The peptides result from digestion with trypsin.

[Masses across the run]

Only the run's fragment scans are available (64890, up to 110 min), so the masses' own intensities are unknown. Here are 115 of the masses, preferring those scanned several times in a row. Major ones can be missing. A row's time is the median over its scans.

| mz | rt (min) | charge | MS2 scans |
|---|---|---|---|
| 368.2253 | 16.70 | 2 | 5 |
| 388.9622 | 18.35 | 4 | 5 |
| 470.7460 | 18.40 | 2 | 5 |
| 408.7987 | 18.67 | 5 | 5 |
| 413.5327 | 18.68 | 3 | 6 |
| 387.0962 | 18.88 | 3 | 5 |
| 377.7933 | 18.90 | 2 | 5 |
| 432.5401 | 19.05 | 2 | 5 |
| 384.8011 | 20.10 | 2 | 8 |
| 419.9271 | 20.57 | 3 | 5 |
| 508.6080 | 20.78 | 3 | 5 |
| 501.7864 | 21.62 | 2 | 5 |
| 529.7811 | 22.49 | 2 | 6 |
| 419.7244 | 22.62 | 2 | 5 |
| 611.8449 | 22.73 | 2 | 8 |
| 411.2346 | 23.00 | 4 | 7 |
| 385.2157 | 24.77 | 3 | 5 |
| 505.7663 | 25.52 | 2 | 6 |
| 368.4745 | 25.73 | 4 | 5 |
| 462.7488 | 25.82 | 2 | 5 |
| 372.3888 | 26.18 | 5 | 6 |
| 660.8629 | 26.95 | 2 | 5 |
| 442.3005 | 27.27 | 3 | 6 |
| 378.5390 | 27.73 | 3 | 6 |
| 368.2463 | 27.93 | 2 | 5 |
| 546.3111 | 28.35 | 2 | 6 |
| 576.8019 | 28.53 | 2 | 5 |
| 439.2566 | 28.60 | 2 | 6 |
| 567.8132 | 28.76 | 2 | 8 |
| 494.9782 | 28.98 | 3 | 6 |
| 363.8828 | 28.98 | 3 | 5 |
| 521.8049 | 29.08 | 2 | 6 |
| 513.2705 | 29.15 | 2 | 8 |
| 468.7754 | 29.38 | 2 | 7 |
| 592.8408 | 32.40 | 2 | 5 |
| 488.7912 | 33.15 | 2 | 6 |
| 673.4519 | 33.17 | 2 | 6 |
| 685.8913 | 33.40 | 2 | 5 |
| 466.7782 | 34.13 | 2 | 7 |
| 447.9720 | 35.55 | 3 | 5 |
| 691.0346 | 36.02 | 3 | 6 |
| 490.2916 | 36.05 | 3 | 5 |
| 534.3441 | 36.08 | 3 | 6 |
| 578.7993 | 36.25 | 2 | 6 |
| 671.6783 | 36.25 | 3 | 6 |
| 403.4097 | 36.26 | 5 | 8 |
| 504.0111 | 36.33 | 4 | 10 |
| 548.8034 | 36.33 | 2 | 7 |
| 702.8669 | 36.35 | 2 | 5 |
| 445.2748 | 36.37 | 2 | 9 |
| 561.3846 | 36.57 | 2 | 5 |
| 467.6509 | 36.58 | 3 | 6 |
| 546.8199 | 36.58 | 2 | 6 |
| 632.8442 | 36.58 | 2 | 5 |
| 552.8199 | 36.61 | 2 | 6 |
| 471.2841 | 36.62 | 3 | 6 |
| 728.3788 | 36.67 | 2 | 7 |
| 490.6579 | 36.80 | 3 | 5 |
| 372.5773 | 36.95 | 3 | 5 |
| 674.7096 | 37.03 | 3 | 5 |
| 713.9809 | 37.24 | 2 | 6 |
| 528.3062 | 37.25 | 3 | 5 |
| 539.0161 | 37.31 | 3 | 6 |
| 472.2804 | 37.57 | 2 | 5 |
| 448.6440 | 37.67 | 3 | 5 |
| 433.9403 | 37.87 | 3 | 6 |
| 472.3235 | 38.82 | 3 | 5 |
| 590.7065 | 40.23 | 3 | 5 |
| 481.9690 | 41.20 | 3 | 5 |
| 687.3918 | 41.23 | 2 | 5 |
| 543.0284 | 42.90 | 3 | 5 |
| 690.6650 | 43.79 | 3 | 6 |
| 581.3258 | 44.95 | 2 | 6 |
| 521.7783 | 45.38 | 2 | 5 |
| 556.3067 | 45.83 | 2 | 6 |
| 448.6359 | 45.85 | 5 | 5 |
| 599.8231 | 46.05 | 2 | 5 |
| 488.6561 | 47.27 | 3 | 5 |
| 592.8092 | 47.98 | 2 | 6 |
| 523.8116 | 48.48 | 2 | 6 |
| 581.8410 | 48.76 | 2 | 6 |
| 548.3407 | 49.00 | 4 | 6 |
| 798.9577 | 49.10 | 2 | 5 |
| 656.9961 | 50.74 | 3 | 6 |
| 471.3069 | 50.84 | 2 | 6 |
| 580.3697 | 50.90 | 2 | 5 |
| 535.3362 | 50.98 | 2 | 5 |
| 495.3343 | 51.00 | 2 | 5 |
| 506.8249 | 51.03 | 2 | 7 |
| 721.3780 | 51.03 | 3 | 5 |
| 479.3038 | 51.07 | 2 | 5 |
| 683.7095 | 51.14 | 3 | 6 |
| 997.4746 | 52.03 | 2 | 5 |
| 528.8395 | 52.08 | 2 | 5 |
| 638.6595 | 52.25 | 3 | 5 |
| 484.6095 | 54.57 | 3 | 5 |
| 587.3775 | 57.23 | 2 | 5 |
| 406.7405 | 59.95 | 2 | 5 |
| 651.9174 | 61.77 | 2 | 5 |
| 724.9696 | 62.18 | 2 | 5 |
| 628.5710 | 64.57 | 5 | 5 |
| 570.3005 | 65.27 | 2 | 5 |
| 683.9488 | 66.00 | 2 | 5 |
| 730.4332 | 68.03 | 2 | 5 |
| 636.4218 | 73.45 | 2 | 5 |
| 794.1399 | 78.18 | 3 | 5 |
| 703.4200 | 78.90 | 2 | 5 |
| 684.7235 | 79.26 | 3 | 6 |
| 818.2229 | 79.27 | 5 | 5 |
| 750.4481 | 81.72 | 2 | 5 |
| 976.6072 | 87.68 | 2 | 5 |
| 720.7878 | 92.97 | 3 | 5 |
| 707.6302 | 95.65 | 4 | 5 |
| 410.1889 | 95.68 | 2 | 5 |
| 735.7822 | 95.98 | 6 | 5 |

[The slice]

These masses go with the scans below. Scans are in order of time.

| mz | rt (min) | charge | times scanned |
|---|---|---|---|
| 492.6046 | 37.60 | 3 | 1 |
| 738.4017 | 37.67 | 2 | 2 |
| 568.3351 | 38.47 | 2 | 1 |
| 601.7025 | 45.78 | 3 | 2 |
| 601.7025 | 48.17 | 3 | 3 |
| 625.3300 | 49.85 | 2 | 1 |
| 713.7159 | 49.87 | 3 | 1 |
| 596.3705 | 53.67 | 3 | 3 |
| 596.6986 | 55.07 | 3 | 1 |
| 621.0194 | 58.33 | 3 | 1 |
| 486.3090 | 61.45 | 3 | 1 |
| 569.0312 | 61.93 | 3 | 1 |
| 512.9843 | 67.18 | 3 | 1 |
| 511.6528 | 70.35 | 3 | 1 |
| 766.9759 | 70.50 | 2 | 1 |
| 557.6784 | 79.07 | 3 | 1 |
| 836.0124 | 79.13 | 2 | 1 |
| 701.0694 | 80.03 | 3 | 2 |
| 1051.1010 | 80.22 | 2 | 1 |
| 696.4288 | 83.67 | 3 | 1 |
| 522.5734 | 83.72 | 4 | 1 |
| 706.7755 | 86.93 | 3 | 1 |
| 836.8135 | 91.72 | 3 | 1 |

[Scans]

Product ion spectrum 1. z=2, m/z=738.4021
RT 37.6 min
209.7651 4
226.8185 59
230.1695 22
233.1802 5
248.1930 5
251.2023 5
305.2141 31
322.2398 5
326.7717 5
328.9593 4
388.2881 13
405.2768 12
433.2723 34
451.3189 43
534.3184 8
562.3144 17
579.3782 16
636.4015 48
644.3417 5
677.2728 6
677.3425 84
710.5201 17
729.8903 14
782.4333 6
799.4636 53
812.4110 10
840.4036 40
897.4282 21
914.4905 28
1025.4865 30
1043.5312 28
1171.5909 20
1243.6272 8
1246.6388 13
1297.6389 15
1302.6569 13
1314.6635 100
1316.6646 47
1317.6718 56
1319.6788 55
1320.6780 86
Likeliest peptide: [TMTpro]-QEDYGQK[TMTpro] - 0.99
Explained peaks:
* 305.21 = cleaved tag
* 405.28 = a1
* 433.27 = b1
* 451.32 = y1
* 534.32 = a2
* 562.31 = b2
* 579.38 = y2
* 636.40 = y3
* 677.34 = b3
* 729.89 = precursor-NH3(2+)
* 782.43 = y4-NH3
* 799.46 = y4
* 812.41 = a4
* 840.40 = b4
* 897.43 = b5
* 914.49 = y5
* 1025.49 = b6
* 1043.53 = y6

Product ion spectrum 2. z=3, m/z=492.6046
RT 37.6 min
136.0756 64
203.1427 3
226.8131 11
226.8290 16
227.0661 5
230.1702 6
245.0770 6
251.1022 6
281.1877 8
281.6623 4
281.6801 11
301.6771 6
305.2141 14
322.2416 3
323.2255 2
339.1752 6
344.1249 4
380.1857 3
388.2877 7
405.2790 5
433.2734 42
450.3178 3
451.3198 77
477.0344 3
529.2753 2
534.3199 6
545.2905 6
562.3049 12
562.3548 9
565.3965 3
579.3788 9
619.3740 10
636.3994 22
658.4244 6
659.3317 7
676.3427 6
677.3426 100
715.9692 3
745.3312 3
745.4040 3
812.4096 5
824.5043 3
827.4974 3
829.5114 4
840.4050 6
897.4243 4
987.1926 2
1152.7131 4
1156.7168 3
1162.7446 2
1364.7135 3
The same neutral mass as scan 1, in a different charge state and at about the same time. The peaks in common include that scan's b1, b3, b4, b5, y1, y2 and y3.
Likeliest peptide: [TMTpro]-QEDYGQK[TMTpro] - 0.99
Explained peaks:
* 136.08 = imm. Y
* 227.07 = int ED-H2O
* 245.08 = int ED
* 281.68 = y2-NH3(2+)
* 305.21 = cleaved tag
* 405.28 = a1
* 433.27 = b1
* 451.32 = y1
* 534.32 = a2
* 545.29 = b2-NH3
* 562.35 = y2-NH3
* 579.38 = y2
* 619.37 = y3-NH3
* 636.40 = y3
* 659.33 = b3-H2O
* 677.34 = b3
* 812.41 = a4
* 840.41 = b4
* 897.42 = b5

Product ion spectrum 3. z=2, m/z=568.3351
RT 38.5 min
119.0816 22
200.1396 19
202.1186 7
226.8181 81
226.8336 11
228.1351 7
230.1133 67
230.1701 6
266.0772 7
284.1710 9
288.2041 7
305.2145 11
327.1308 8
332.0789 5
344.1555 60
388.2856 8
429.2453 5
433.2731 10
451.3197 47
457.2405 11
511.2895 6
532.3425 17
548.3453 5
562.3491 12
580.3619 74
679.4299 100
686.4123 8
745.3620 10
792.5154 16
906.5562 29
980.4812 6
Likeliest peptide: TQNIVEK[TMTpro] - 0.99
Explained peaks:
* 200.14 = int NI-CO
* 202.12 = a2
* 228.14 = int NI
* 230.11 = b2
* 305.21 = cleaved tag
* 327.13 = b3-NH3
* 344.16 = b3
* 429.25 = a4
* 451.32 = y1
* 457.24 = b4
* 562.35 = y2-H2O
* 580.36 = y2
* 679.43 = y3
* 792.52 = y4
* 906.56 = y5

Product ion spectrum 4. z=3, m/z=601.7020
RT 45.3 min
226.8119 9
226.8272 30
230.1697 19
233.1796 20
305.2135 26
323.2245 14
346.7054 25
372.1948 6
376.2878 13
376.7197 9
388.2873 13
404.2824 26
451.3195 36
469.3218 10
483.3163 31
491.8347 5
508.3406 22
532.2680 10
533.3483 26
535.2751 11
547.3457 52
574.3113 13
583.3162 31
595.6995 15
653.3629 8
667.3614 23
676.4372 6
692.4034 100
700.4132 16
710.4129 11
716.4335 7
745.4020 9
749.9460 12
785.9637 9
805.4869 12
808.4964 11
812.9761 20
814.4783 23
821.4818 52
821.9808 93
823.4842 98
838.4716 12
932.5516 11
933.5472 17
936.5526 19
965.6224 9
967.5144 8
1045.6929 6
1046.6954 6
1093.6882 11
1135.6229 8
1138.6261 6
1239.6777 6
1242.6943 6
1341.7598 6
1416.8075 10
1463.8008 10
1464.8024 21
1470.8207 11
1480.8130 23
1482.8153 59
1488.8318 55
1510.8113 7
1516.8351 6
Likeliest peptide: [TMTpro]-VK[TMTpro]EQW[Oxidation]GK[TMTpro] - 0.90
Explained peaks:
* 305.21 = cleaved tag
* 376.29 = a1
* 404.28 = b1
* 451.32 = y1
* 483.32 = b3(2+)
* 508.34 = y2
* 547.35 = b4(2+)
* 595.70 = precursor-H2O(3+)
* 692.40 = y3-H2O
* 700.41 = y6(2+)
* 710.41 = y3
* 838.47 = y4
* 965.62 = b3
* 967.51 = y5
* 1093.69 = b4

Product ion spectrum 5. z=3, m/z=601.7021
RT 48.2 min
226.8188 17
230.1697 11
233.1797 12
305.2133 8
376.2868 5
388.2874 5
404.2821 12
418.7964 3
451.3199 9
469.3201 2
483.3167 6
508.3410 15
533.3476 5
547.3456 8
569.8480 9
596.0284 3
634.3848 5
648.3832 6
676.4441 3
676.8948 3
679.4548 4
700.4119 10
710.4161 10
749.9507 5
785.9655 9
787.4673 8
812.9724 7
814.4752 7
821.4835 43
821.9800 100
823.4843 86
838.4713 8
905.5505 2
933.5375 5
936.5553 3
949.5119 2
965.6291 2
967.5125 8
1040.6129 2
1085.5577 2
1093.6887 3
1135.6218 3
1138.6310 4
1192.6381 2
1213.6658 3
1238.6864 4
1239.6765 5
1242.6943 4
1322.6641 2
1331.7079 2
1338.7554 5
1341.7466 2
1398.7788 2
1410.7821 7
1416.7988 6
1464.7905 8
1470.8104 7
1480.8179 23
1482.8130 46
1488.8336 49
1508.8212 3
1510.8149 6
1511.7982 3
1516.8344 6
The same precursor as scan 4, but 3 min later. Shared peaks include scan 4's b4, b4(2+), y1, y2, y3, y4, y5 and y6(2+).
Likeliest peptide: [TMTpro]-VK[TMTpro]EQW[Oxidation]GK[TMTpro] - 0.90
Explained peaks:
* 305.21 = cleaved tag
* 376.29 = a1
* 404.28 = b1
* 418.80 = b2(2+)
* 451.32 = y1
* 483.32 = b3(2+)
* 508.34 = y2
* 547.35 = b4(2+)
* 596.03 = precursor-NH3(3+)
* 648.38 = b5(2+)
* 676.89 = b6(2+)
* 700.41 = y6(2+)
* 710.42 = y3
* 838.47 = y4
* 949.51 = y5-H2O
* 965.63 = b3
* 967.51 = y5
* 1093.69 = b4

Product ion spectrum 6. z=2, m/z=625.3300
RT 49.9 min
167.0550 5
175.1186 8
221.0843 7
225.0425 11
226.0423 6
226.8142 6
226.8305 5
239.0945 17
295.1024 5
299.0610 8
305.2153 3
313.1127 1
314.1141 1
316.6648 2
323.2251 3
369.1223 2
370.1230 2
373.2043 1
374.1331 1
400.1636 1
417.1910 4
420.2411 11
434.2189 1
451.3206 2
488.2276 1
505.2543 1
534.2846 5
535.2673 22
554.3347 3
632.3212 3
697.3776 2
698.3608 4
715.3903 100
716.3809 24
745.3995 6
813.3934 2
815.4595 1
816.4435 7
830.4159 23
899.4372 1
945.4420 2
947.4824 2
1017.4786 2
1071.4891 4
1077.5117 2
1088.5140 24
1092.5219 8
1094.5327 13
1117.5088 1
Likeliest peptide: [TMTpro]-N[Deamidated]DPLAMQR - 0.99
Explained peaks:
* 175.12 = y1
* 305.22 = cleaved tag
* 417.19 = y3-NH3
* 420.24 = b1
* 434.22 = y3
* 488.23 = y4-NH3
* 505.25 = y4
* 535.27 = b2
* 632.32 = b3
* 698.36 = y6-NH3
* 715.39 = y6
* 745.40 = b4
* 813.39 = y7-NH3
* 816.44 = b5
* 830.42 = y7
* 947.48 = b6

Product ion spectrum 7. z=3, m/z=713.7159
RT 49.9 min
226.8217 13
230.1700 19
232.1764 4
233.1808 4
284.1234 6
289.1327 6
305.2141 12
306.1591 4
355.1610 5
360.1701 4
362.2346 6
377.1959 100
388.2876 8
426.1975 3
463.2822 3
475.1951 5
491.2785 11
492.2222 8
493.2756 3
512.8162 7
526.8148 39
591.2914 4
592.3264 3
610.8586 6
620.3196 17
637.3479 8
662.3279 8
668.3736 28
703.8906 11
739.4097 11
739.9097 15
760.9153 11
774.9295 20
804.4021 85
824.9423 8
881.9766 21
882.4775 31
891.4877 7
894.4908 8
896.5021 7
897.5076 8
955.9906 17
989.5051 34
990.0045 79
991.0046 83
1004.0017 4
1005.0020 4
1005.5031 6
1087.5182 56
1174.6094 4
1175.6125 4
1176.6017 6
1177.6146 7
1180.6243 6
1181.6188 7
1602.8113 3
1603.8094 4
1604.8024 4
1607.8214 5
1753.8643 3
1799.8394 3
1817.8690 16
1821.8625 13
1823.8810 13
Likeliest peptide: [TMTpro]-GEEK[TMTpro]PADAAAVDAMR - 0.99
Explained peaks:
* 284.12 = int PAD
* 289.13 = y2-NH3
* 305.21 = cleaved tag
* 306.16 = y2
* 355.16 = int PADA
* 360.17 = y3-NH3
* 362.23 = b1
* 377.20 = y3
* 426.20 = int PADAA
* 463.28 = a2
* 475.20 = y4-NH3
* 491.28 = b2
* 492.22 = y4
* 526.81 = b4(2+)
* 591.29 = y5
* 592.33 = a3
* 610.86 = b6(2+)
* 620.32 = b3
* 662.33 = y6
* 668.37 = b7(2+)
* 703.89 = b8(2+)
* 739.41 = b9(2+)
* 739.91 = b9(2+) 13C
* 774.93 = b10(2+)
* 804.40 = y8
* 824.94 = y13(2+)
* 881.98 = b12(2+)
* 882.48 = b12(2+) 13C
* 1087.52 = y11

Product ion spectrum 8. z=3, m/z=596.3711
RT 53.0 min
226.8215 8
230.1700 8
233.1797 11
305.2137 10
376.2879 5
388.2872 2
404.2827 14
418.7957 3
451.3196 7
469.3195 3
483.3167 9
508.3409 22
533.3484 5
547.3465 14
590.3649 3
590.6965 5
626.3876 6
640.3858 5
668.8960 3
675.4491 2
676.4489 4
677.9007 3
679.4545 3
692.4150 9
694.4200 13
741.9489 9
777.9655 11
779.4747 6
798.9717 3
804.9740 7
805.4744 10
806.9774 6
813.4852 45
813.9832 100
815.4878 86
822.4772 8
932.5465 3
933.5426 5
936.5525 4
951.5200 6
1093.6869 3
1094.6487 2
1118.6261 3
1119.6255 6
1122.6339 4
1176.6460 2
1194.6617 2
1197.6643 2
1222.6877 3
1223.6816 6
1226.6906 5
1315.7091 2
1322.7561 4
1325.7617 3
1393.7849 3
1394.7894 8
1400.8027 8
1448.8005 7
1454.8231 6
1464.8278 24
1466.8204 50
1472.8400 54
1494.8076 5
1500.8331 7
Against scan 4, this peptide measures about 15.99 Da lighter. The peaks in common include scan 4's b1, b3(2+), b4, b4(2+), y1 and y2. Shifted by that mass, divided by the ion's charge: scan 4's y3 to 694.42, y4 to 822.48, y5 to 951.52, y6(2+) to 692.42.
Likeliest peptide: [TMTpro]-VK[TMTpro]EQWGK[TMTpro] - 0.99
Explained peaks:
* 305.21 = cleaved tag
* 376.29 = a1
* 404.28 = b1
* 418.80 = b2(2+)
* 451.32 = y1
* 483.32 = b3(2+)
* 508.34 = y2
* 547.35 = b4(2+)
* 590.36 = precursor-H2O(3+)
* 590.70 = precursor-NH3(3+)
* 640.39 = b5(2+)
* 668.90 = b6(2+)
* 692.42 = y6(2+)
* 694.42 = y3
* 822.48 = y4
* 951.52 = y5
* 1093.69 = b4

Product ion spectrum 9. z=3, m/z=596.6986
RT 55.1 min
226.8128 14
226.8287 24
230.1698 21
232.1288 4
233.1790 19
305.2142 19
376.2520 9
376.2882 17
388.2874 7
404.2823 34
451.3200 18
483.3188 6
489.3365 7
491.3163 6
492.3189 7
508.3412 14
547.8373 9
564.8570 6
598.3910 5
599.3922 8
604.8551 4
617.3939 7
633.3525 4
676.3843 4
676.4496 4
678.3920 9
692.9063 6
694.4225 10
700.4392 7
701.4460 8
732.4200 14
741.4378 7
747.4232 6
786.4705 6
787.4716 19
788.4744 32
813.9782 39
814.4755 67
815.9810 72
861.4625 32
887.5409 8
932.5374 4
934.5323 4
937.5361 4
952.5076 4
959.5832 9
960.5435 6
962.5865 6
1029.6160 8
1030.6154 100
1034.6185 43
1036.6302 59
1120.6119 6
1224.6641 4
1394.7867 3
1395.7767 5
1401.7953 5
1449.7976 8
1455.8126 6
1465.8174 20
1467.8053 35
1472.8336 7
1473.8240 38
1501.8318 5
Compared with scan 8, this peptide measures about 0.98 Da heavier. The peaks in common include that scan's b1, b3(2+), y1, y2 and y3. Shifted by that mass, divided by the ion's charge: scan 8's b4(2+) to 547.84, y5 to 952.51, y6(2+) to 692.91.
Likeliest peptide: [TMTpro]-VK[TMTpro]EQ[Deamidated]WGK[TMTpro] - 0.90
Explained peaks:
* 305.21 = cleaved tag
* 376.29 = a1
* 404.28 = b1
* 451.32 = y1
* 483.32 = b3(2+)
* 491.32 = y2-NH3
* 508.34 = y2
* 547.84 = b4(2+)
* 692.91 = y6(2+)
* 694.42 = y3
* 952.51 = y5

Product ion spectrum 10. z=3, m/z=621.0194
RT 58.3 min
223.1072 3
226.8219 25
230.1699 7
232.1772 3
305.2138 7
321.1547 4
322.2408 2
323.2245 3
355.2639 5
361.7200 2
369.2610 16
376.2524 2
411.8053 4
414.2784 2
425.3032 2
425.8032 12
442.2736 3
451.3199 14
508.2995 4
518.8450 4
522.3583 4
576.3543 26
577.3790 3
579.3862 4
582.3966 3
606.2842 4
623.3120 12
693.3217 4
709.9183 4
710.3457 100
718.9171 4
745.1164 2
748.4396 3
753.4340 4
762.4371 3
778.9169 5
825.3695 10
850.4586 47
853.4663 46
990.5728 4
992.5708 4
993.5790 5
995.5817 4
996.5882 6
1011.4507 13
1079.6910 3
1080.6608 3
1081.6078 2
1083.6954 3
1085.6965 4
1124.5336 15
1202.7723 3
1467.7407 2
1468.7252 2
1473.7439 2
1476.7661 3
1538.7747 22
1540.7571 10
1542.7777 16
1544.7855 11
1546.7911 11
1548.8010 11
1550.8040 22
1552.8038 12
Likeliest peptide: [TMTpro]-K[TMTpro]IWDSPTSYR - 0.99
Explained peaks:
* 305.21 = cleaved tag
* 321.15 = y2-NH3
* 369.26 = b1(2+)
* 425.80 = b2(2+)
* 518.85 = b3(2+)
* 576.35 = b4(2+)
* 606.28 = y5-NH3
* 623.31 = y5
* 693.32 = y6-NH3
* 709.92 = b7-H2O(2+)
* 710.35 = y6
* 718.92 = b7(2+)
* 753.43 = b8-H2O(2+)
* 762.44 = b8(2+)
* 825.37 = y7
* 1011.45 = y8
* 1124.53 = y9

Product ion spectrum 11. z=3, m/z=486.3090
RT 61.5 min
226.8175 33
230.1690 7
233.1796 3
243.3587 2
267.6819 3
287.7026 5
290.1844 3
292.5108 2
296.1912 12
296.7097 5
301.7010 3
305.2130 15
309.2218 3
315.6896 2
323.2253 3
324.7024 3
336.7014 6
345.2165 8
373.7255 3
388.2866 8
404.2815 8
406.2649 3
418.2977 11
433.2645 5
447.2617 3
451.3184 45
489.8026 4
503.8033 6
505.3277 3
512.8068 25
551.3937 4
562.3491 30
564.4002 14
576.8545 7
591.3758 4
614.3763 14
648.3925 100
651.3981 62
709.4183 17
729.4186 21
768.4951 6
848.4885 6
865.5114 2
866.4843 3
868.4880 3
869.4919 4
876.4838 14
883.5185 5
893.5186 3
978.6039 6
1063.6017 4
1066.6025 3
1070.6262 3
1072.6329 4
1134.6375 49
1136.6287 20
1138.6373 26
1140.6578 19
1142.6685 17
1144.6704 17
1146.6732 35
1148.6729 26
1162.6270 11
Likeliest peptide: [TMTpro]-LRDGFLK[TMTpro] - 0.99
Explained peaks:
* 287.70 = b2(2+)
* 305.21 = cleaved tag
* 336.70 = b3-NH3(2+)
* 345.22 = b3(2+)
* 373.73 = b4(2+)
* 418.30 = b1
* 447.26 = b5(2+)
* 451.32 = y1
* 503.80 = b6(2+)
* 564.40 = y2
* 729.42 = b4-NH3
* 768.50 = y4
* 865.51 = y5-H2O
* 866.48 = y5-NH3
* 876.48 = b5-NH3
* 883.52 = y5
* 893.52 = b5

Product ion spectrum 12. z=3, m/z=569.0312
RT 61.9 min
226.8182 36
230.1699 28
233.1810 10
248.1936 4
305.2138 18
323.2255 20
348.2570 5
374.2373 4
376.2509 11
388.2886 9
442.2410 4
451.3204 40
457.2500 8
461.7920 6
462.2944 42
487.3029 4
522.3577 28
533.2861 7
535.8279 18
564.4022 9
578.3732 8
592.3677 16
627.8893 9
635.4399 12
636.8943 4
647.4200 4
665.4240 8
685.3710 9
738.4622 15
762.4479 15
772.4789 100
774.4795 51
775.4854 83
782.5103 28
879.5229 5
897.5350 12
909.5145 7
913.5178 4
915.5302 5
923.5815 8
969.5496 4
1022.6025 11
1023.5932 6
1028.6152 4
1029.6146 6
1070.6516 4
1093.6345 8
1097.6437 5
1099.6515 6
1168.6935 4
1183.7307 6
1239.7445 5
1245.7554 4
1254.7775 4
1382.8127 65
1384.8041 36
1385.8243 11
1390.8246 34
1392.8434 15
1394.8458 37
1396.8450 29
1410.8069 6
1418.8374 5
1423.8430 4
Likeliest peptide: [TMTpro]-AK[TMTpro]DFLAK[TMTpro] - 0.99
Explained peaks:
* 305.21 = cleaved tag
* 348.26 = a1
* 376.25 = b1
* 451.32 = y1
* 462.29 = b3(2+)
* 522.36 = y2
* 535.83 = b4(2+)
* 592.37 = b5(2+)
* 627.89 = b6(2+)
* 635.44 = y3
* 665.42 = y6(2+)
* 782.51 = y4
* 879.52 = y5-H2O
* 897.54 = y5
* 923.58 = b3
* 1070.65 = b4
* 1183.73 = b5
* 1254.78 = b6

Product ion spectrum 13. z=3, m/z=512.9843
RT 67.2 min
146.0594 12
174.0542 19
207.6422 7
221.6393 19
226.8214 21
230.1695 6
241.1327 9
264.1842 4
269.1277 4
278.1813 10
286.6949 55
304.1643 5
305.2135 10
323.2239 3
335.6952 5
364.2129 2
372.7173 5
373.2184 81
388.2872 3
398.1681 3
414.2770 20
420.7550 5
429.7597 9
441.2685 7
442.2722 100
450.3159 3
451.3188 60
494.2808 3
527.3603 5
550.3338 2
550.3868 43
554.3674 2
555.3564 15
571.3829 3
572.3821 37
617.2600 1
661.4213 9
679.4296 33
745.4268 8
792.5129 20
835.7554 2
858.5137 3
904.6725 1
Likeliest peptide: [TMTpro]-HLW[Trp->Kynurenin]LEVK[TMTpro] - 0.90
Explained peaks:
* 221.64 = b1(2+)
* 278.18 = b2(2+)
* 304.16 = int LW[Trp->Kynurenin]
* 305.21 = cleaved tag
* 364.21 = b3-H2O(2+)
* 373.22 = b3(2+)
* 414.28 = a1
* 420.76 = b4-H2O(2+)
* 429.76 = b4(2+)
* 442.27 = b1
* 451.32 = y1
* 494.28 = b5(2+)
* 527.36 = a2
* 550.39 = y2
* 555.36 = b2
* 661.42 = y3-H2O
* 679.43 = y3
* 745.43 = b3
* 792.51 = y4
* 858.51 = b4

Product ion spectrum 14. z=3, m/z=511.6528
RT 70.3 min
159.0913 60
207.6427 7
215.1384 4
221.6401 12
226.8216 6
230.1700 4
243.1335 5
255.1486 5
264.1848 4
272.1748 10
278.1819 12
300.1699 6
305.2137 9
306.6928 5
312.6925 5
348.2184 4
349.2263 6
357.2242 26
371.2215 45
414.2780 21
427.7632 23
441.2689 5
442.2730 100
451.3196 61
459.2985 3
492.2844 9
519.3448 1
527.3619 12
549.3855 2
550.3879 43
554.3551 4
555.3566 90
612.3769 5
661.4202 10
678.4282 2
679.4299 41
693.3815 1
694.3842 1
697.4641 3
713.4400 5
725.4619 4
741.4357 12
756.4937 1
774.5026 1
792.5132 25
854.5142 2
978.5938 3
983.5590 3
Compared with scan 13, this peptide measures about 3.99 Da lighter. The peaks in common include scan 13's b1, b1(2+), b2, b2(2+), y1, y2, y3 and y4. Shifted by that mass, divided by the ion's charge: scan 13's b3 to 741.44, b3(2+) to 371.22, b4 to 854.51, b4(2+) to 427.76, b5(2+) to 492.28.
Likeliest peptide: [TMTpro]-HLWLEVK[TMTpro] - 0.99
Explained peaks:
* 159.09 = imm. W
* 215.14 = int LE-CO
* 221.64 = b1(2+)
* 243.13 = int LE
* 272.17 = int LW-CO
* 278.18 = b2(2+)
* 300.17 = int LW
* 305.21 = cleaved tag
* 371.22 = b3(2+)
* 414.28 = a1
* 427.76 = b4(2+)
* 442.27 = b1
* 451.32 = y1
* 492.28 = b5(2+)
* 527.36 = a2
* 550.39 = y2
* 555.36 = b2
* 661.42 = y3-H2O
* 679.43 = y3
* 713.44 = a3
* 741.44 = b3
* 774.50 = y4-H2O
* 792.51 = y4
* 854.51 = b4
* 978.59 = y5
* 983.56 = b5

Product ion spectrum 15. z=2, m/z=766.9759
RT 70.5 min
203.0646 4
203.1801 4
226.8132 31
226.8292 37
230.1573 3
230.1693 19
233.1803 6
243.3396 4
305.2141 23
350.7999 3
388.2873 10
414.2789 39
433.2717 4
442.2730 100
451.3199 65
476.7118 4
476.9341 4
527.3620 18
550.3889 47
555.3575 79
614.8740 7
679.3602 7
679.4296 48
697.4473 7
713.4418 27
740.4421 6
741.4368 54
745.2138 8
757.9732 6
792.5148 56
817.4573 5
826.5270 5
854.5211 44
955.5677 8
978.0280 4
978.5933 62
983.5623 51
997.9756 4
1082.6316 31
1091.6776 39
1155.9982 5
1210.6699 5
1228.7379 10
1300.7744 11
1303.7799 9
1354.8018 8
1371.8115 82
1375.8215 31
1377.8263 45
The same neutral mass as scan 14, at another charge and at about the same time. Shared peaks include scan 14's b3, b4, b5, y1, y2, y3, y4 and y5.
Likeliest peptide: [TMTpro]-HLWLEVK[TMTpro] - 0.99
Explained peaks:
* 305.21 = cleaved tag
* 414.28 = a1
* 442.27 = b1
* 451.32 = y1
* 527.36 = a2
* 550.39 = y2
* 555.36 = b2
* 679.43 = y3
* 713.44 = a3
* 741.44 = b3
* 757.97 = precursor-H2O(2+)
* 792.51 = y4
* 826.53 = a4
* 854.52 = b4
* 955.57 = a5
* 978.59 = y5
* 983.56 = b5
* 1082.63 = b6
* 1091.68 = y6

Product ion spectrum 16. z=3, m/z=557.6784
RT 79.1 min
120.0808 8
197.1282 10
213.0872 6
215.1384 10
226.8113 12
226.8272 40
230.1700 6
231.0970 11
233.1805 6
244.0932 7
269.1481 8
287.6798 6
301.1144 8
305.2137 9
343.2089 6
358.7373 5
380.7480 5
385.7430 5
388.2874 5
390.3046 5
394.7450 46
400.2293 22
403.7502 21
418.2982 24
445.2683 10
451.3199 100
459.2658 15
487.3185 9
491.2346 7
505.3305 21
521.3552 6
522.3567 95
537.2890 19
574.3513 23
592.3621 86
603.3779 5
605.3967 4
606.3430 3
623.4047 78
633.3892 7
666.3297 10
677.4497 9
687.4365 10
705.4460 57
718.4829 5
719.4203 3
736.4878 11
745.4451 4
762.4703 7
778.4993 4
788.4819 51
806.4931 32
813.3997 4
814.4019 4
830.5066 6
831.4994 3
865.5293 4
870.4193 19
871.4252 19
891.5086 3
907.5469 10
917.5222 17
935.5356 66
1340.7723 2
Likeliest peptide: [TMTpro]-LSSLTELTAK[TMTpro] - 0.99
Explained peaks:
* 197.13 = int LT-H2O
* 213.09 = int TE-H2O
* 215.14 = int LT
* 231.10 = int TE
* 305.21 = cleaved tag
* 390.30 = a1
* 418.30 = b1
* 451.32 = y1
* 487.32 = b2-H2O
* 505.33 = b2
* 522.36 = y2
* 574.35 = b3-H2O
* 592.36 = b3
* 605.40 = y3-H2O
* 623.40 = y3
* 677.45 = a4
* 687.44 = b4-H2O
* 705.45 = b4
* 718.48 = y4-H2O
* 736.49 = y4
* 778.50 = a5
* 788.48 = b5-H2O
* 806.49 = b5
* 865.53 = y5
* 907.55 = a6
* 917.52 = b6-H2O
* 935.54 = b6

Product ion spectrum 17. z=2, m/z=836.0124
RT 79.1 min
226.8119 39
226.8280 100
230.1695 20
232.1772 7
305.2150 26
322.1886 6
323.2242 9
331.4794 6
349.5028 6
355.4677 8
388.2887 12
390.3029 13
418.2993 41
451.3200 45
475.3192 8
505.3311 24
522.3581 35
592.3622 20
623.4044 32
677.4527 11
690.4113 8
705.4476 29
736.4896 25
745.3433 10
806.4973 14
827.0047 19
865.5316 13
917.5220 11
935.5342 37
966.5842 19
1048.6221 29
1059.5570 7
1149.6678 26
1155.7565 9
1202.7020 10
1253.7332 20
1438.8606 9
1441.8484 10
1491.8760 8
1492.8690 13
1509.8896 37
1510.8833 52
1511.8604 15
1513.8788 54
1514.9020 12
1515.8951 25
The same neutral mass as scan 16, at another charge and at about the same time. Recurring here: scan 16's b4, b5, b6, y1, y2, y3, y4 and y5.
Likeliest peptide: [TMTpro]-LSSLTELTAK[TMTpro] - 0.99
Explained peaks:
* 305.22 = cleaved tag
* 390.30 = a1
* 418.30 = b1
* 451.32 = y1
* 505.33 = b2
* 522.36 = y2
* 592.36 = b3
* 623.40 = y3
* 677.45 = a4
* 705.45 = b4
* 736.49 = y4
* 806.50 = b5
* 827.00 = precursor-H2O(2+)
* 865.53 = y5
* 917.52 = b6-H2O
* 935.53 = b6
* 966.58 = y6
* 1048.62 = b7
* 1149.67 = b8
* 1202.70 = b9-H2O
* 1253.73 = y9

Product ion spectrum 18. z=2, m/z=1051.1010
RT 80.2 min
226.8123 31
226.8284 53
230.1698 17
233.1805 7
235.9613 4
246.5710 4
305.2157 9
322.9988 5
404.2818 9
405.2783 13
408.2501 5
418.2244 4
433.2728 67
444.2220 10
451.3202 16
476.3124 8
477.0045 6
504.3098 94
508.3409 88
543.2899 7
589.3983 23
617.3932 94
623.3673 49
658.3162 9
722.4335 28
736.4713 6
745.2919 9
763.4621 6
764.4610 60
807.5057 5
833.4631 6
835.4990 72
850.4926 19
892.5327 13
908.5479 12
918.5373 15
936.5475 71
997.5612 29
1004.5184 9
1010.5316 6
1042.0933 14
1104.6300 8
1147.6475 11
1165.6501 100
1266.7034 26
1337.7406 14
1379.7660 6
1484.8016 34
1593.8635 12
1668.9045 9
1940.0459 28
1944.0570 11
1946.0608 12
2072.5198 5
Likeliest peptide: [TMTpro]-QAIFATPAFQVDGK[TMTpro] - 0.99
Explained peaks:
* 305.22 = cleaved tag
* 405.28 = a1
* 433.27 = b1
* 444.22 = int PAFQ
* 451.32 = y1
* 476.31 = a2
* 504.31 = b2
* 508.34 = y2
* 543.29 = int PAFQV
* 589.40 = a3
* 617.39 = b3
* 623.37 = y3
* 658.32 = int PAFQVD
* 722.43 = y4
* 736.47 = a4
* 764.46 = b4
* 807.51 = a5
* 833.46 = y5-NH3
* 835.50 = b5
* 850.49 = y5
* 908.55 = a6
* 918.54 = b6-H2O
* 936.55 = b6
* 997.56 = y6
* 1042.09 = precursor-H2O(2+)
* 1104.63 = b8
* 1147.65 = y8-H2O
* 1165.65 = y8
* 1266.70 = y9
* 1337.74 = y10
* 1379.77 = b10
* 1484.80 = y11
* 1593.86 = b12

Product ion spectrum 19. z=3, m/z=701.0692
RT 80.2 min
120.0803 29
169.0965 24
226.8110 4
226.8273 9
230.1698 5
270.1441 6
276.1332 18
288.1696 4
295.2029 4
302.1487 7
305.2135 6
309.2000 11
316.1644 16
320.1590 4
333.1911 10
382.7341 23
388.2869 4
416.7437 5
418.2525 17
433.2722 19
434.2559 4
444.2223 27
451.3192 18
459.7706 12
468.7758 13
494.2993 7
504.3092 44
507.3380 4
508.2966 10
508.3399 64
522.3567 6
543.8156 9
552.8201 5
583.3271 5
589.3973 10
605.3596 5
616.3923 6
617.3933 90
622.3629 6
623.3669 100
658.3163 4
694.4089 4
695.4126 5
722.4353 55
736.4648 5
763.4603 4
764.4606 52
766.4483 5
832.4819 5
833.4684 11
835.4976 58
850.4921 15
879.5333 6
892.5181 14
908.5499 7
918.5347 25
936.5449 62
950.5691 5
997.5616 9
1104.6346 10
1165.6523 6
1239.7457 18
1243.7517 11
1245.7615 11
Same neutral mass as scan 18, in a different charge state and at about the same time. Shared peaks include scan 18's b8, y1, y2, y3, y4, y5, y6 and y8.
Likeliest peptide: [TMTpro]-QAIFATPAFQVDGK[TMTpro] - 0.99
Explained peaks:
* 120.08 = imm. F
* 169.10 = int PA
* 270.14 = int ATP
* 276.13 = int FQ
* 302.15 = int FAT-H2O
* 305.21 = cleaved tag
* 316.16 = int PAF
* 320.16 = int FAT
* 416.74 = y5-H2O(2+)
* 433.27 = b1
* 444.22 = int PAFQ
* 451.32 = y1
* 504.31 = b2
* 508.34 = y2
* 583.33 = y8(2+)
* 589.40 = a3
* 605.36 = y3-H2O
* 617.39 = b3
* 623.37 = y3
* 658.32 = int PAFQVD
* 722.44 = y4
* 736.46 = a4
* 764.46 = b4
* 832.48 = y5-H2O
* 833.47 = y5-NH3
* 835.50 = b5
* 850.49 = y5
* 908.55 = a6
* 918.53 = b6-H2O
* 936.54 = b6
* 997.56 = y6
* 1104.63 = b8
* 1165.65 = y8

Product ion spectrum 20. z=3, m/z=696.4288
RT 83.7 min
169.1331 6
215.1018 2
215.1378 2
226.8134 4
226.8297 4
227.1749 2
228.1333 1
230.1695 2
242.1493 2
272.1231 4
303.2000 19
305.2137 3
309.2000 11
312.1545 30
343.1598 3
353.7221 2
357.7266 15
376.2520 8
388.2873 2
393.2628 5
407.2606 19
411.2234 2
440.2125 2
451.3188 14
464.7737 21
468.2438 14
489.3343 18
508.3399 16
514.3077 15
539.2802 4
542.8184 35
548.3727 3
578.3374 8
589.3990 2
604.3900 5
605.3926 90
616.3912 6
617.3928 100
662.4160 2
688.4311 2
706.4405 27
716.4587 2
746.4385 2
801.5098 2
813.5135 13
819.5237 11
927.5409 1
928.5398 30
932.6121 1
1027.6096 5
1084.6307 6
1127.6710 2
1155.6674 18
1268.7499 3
Likeliest peptide: [TMTpro]-AIQPVDVGAILTPGK[TMTpro] - 0.99
Explained peaks:
* 215.10 = int VD
* 215.14 = int LT
* 227.17 = int IL
* 228.13 = int VGA
* 242.15 = int IQ
* 272.12 = int DVG
* 303.20 = y3(2+)
* 305.21 = cleaved tag
* 312.15 = int PVD
* 343.16 = int DVGA
* 353.72 = y4(2+)
* 376.25 = b1
* 411.22 = int PVDV
* 440.21 = int QPVD
* 451.32 = y1
* 468.24 = int PVDVG
* 489.33 = b2
* 508.34 = y2
* 539.28 = int PVDVGA
* 589.40 = a3
* 605.39 = y3
* 617.39 = b3
* 688.43 = y4-H2O
* 706.44 = y4
* 801.51 = y5-H2O
* 813.51 = b5
* 819.52 = y5
* 928.54 = b6
* 932.61 = y6
* 1027.61 = b7
* 1084.63 = b8
* 1127.67 = a9
* 1155.67 = b9
* 1268.75 = b10

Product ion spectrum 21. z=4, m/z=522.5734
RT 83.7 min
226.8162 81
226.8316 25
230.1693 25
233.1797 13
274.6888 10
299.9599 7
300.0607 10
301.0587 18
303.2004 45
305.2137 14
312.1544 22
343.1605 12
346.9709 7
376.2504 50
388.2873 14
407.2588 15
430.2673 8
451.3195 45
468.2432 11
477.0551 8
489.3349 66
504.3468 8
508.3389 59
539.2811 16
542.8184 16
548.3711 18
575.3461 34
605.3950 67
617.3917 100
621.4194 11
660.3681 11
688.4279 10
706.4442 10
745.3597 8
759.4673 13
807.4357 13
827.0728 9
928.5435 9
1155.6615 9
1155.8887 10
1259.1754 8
The same neutral mass as scan 20, in a different charge state and at about the same time. Recurring here: scan 20's b3, b6, b9, y1, y2, y3, y3(2+) and y4.
Likeliest peptide: [TMTpro]-AIQPVDVGAILTPGK[TMTpro] - 0.99
Explained peaks:
* 303.20 = y3(2+)
* 305.21 = cleaved tag
* 312.15 = int PVD
* 343.16 = int DVGA
* 376.25 = b1
* 451.32 = y1
* 468.24 = int PVDVG
* 489.33 = b2
* 508.34 = y2
* 539.28 = int PVDVGA
* 605.40 = y3
* 617.39 = b3
* 688.43 = y4-H2O
* 706.44 = y4
* 928.54 = b6
* 1155.66 = b9

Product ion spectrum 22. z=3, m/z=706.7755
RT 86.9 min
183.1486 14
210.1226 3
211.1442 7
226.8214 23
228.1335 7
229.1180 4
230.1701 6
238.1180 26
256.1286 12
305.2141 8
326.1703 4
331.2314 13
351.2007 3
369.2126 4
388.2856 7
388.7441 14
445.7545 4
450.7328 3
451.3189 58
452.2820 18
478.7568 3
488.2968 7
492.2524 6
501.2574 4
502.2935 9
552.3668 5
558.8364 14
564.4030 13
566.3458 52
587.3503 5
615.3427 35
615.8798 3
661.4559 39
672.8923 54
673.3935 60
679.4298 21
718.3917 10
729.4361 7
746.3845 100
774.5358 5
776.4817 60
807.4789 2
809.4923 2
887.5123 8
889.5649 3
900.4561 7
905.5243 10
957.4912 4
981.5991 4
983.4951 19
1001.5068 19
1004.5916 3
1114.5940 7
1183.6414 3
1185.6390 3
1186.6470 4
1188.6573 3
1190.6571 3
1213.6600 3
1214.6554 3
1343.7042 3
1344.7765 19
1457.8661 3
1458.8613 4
Likeliest peptide: [TMTpro]-DRNLSLILDIPLK[TMTpro] - 0.99
Explained peaks:
* 305.21 = cleaved tag
* 326.17 = int DIP
* 331.23 = y3(2+)
* 445.75 = b5(2+)
* 451.32 = y1
* 502.29 = b6(2+)
* 558.84 = b7(2+)
* 564.40 = y2
* 661.46 = y3
* 672.89 = b9(2+)
* 673.39 = b9(2+) 13C
* 729.44 = b10(2+)
* 774.54 = y4
* 889.56 = y5
* 1344.78 = b9
* 1457.87 = b10
* 1458.86 = b10 13C
Likely interfering peptide: [TMTpro]-FYMPGTLVEPLDK[TMTpro], 3+, precursor 706.73. Ions: y2 566.35, b2 615.34, y3 679.43, b3 746.38, y4 776.48, b5 900.46, y5 905.52, b6 1001.51, y6 1004.59, b7 1114.59, b8 1213.66

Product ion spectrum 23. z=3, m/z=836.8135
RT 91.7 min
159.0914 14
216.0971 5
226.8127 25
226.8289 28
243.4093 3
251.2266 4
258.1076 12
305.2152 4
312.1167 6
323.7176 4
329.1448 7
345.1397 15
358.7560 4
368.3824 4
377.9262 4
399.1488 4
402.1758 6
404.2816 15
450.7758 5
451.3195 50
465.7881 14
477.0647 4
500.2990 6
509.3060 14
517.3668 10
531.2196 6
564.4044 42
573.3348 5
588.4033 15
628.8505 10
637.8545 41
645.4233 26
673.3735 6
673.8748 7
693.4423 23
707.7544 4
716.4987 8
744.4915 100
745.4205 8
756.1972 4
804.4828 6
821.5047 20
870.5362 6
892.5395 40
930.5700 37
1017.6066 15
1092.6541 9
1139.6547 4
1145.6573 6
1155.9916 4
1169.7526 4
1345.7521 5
Likeliest peptide: [TMTpro]-VLAGVWSQEAASIAQEIK[TMTpro] - 0.99
Explained peaks:
* 159.09 = imm. W
* 216.10 = int SQ
* 258.11 = int QE
* 305.22 = cleaved tag
* 329.14 = int QEA
* 345.14 = int SQE
* 402.18 = int WSQ
* 404.28 = b1
* 451.32 = y1
* 517.37 = b2
* 531.22 = int WSQE
* 564.40 = y2
* 588.40 = b3
* 645.42 = b4
* 673.87 = y10-NH3(2+)
* 693.44 = y3
* 716.50 = a5
* 744.49 = b5
* 804.48 = y4-NH3
* 821.50 = y4
* 892.54 = y5
* 930.57 = b6
* 1017.61 = b7
* 1092.65 = y7
* 1145.66 = b8
* 1345.75 = b10

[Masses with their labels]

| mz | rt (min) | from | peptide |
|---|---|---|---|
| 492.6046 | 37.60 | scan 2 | [TMTpro]-QEDYGQK[TMTpro] |
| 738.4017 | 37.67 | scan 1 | [TMTpro]-QEDYGQK[TMTpro] |
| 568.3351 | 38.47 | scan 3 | TQNIVEK[TMTpro] |
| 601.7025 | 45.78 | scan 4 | [TMTpro]-VK[TMTpro]EQW[Oxidation]GK[TMTpro] |
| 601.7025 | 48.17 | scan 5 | [TMTpro]-VK[TMTpro]EQW[Oxidation]GK[TMTpro] |
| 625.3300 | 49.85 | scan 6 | [TMTpro]-N[Deamidated]DPLAMQR |
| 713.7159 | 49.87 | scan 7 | [TMTpro]-GEEK[TMTpro]PADAAAVDAMR |
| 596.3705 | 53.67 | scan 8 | [TMTpro]-VK[TMTpro]EQWGK[TMTpro] |
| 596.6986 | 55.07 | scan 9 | [TMTpro]-VK[TMTpro]EQ[Deamidated]WGK[TMTpro] |
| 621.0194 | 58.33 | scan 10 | [TMTpro]-K[TMTpro]IWDSPTSYR |
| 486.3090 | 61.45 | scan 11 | [TMTpro]-LRDGFLK[TMTpro] |
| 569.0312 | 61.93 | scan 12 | [TMTpro]-AK[TMTpro]DFLAK[TMTpro] |
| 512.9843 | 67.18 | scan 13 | [TMTpro]-HLW[Trp->Kynurenin]LEVK[TMTpro] |
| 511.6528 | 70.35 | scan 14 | [TMTpro]-HLWLEVK[TMTpro] |
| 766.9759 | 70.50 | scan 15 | [TMTpro]-HLWLEVK[TMTpro] |
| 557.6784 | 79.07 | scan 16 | [TMTpro]-LSSLTELTAK[TMTpro] |
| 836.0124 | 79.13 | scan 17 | [TMTpro]-LSSLTELTAK[TMTpro] |
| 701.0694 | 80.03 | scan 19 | [TMTpro]-QAIFATPAFQVDGK[TMTpro] |
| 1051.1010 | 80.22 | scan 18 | [TMTpro]-QAIFATPAFQVDGK[TMTpro] |
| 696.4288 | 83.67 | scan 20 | [TMTpro]-AIQPVDVGAILTPGK[TMTpro] |
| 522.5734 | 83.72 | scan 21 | [TMTpro]-AIQPVDVGAILTPGK[TMTpro] |
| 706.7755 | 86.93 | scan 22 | [TMTpro]-DRNLSLILDIPLK[TMTpro] |
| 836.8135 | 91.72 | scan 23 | [TMTpro]-VLAGVWSQEAASIAQEIK[TMTpro] |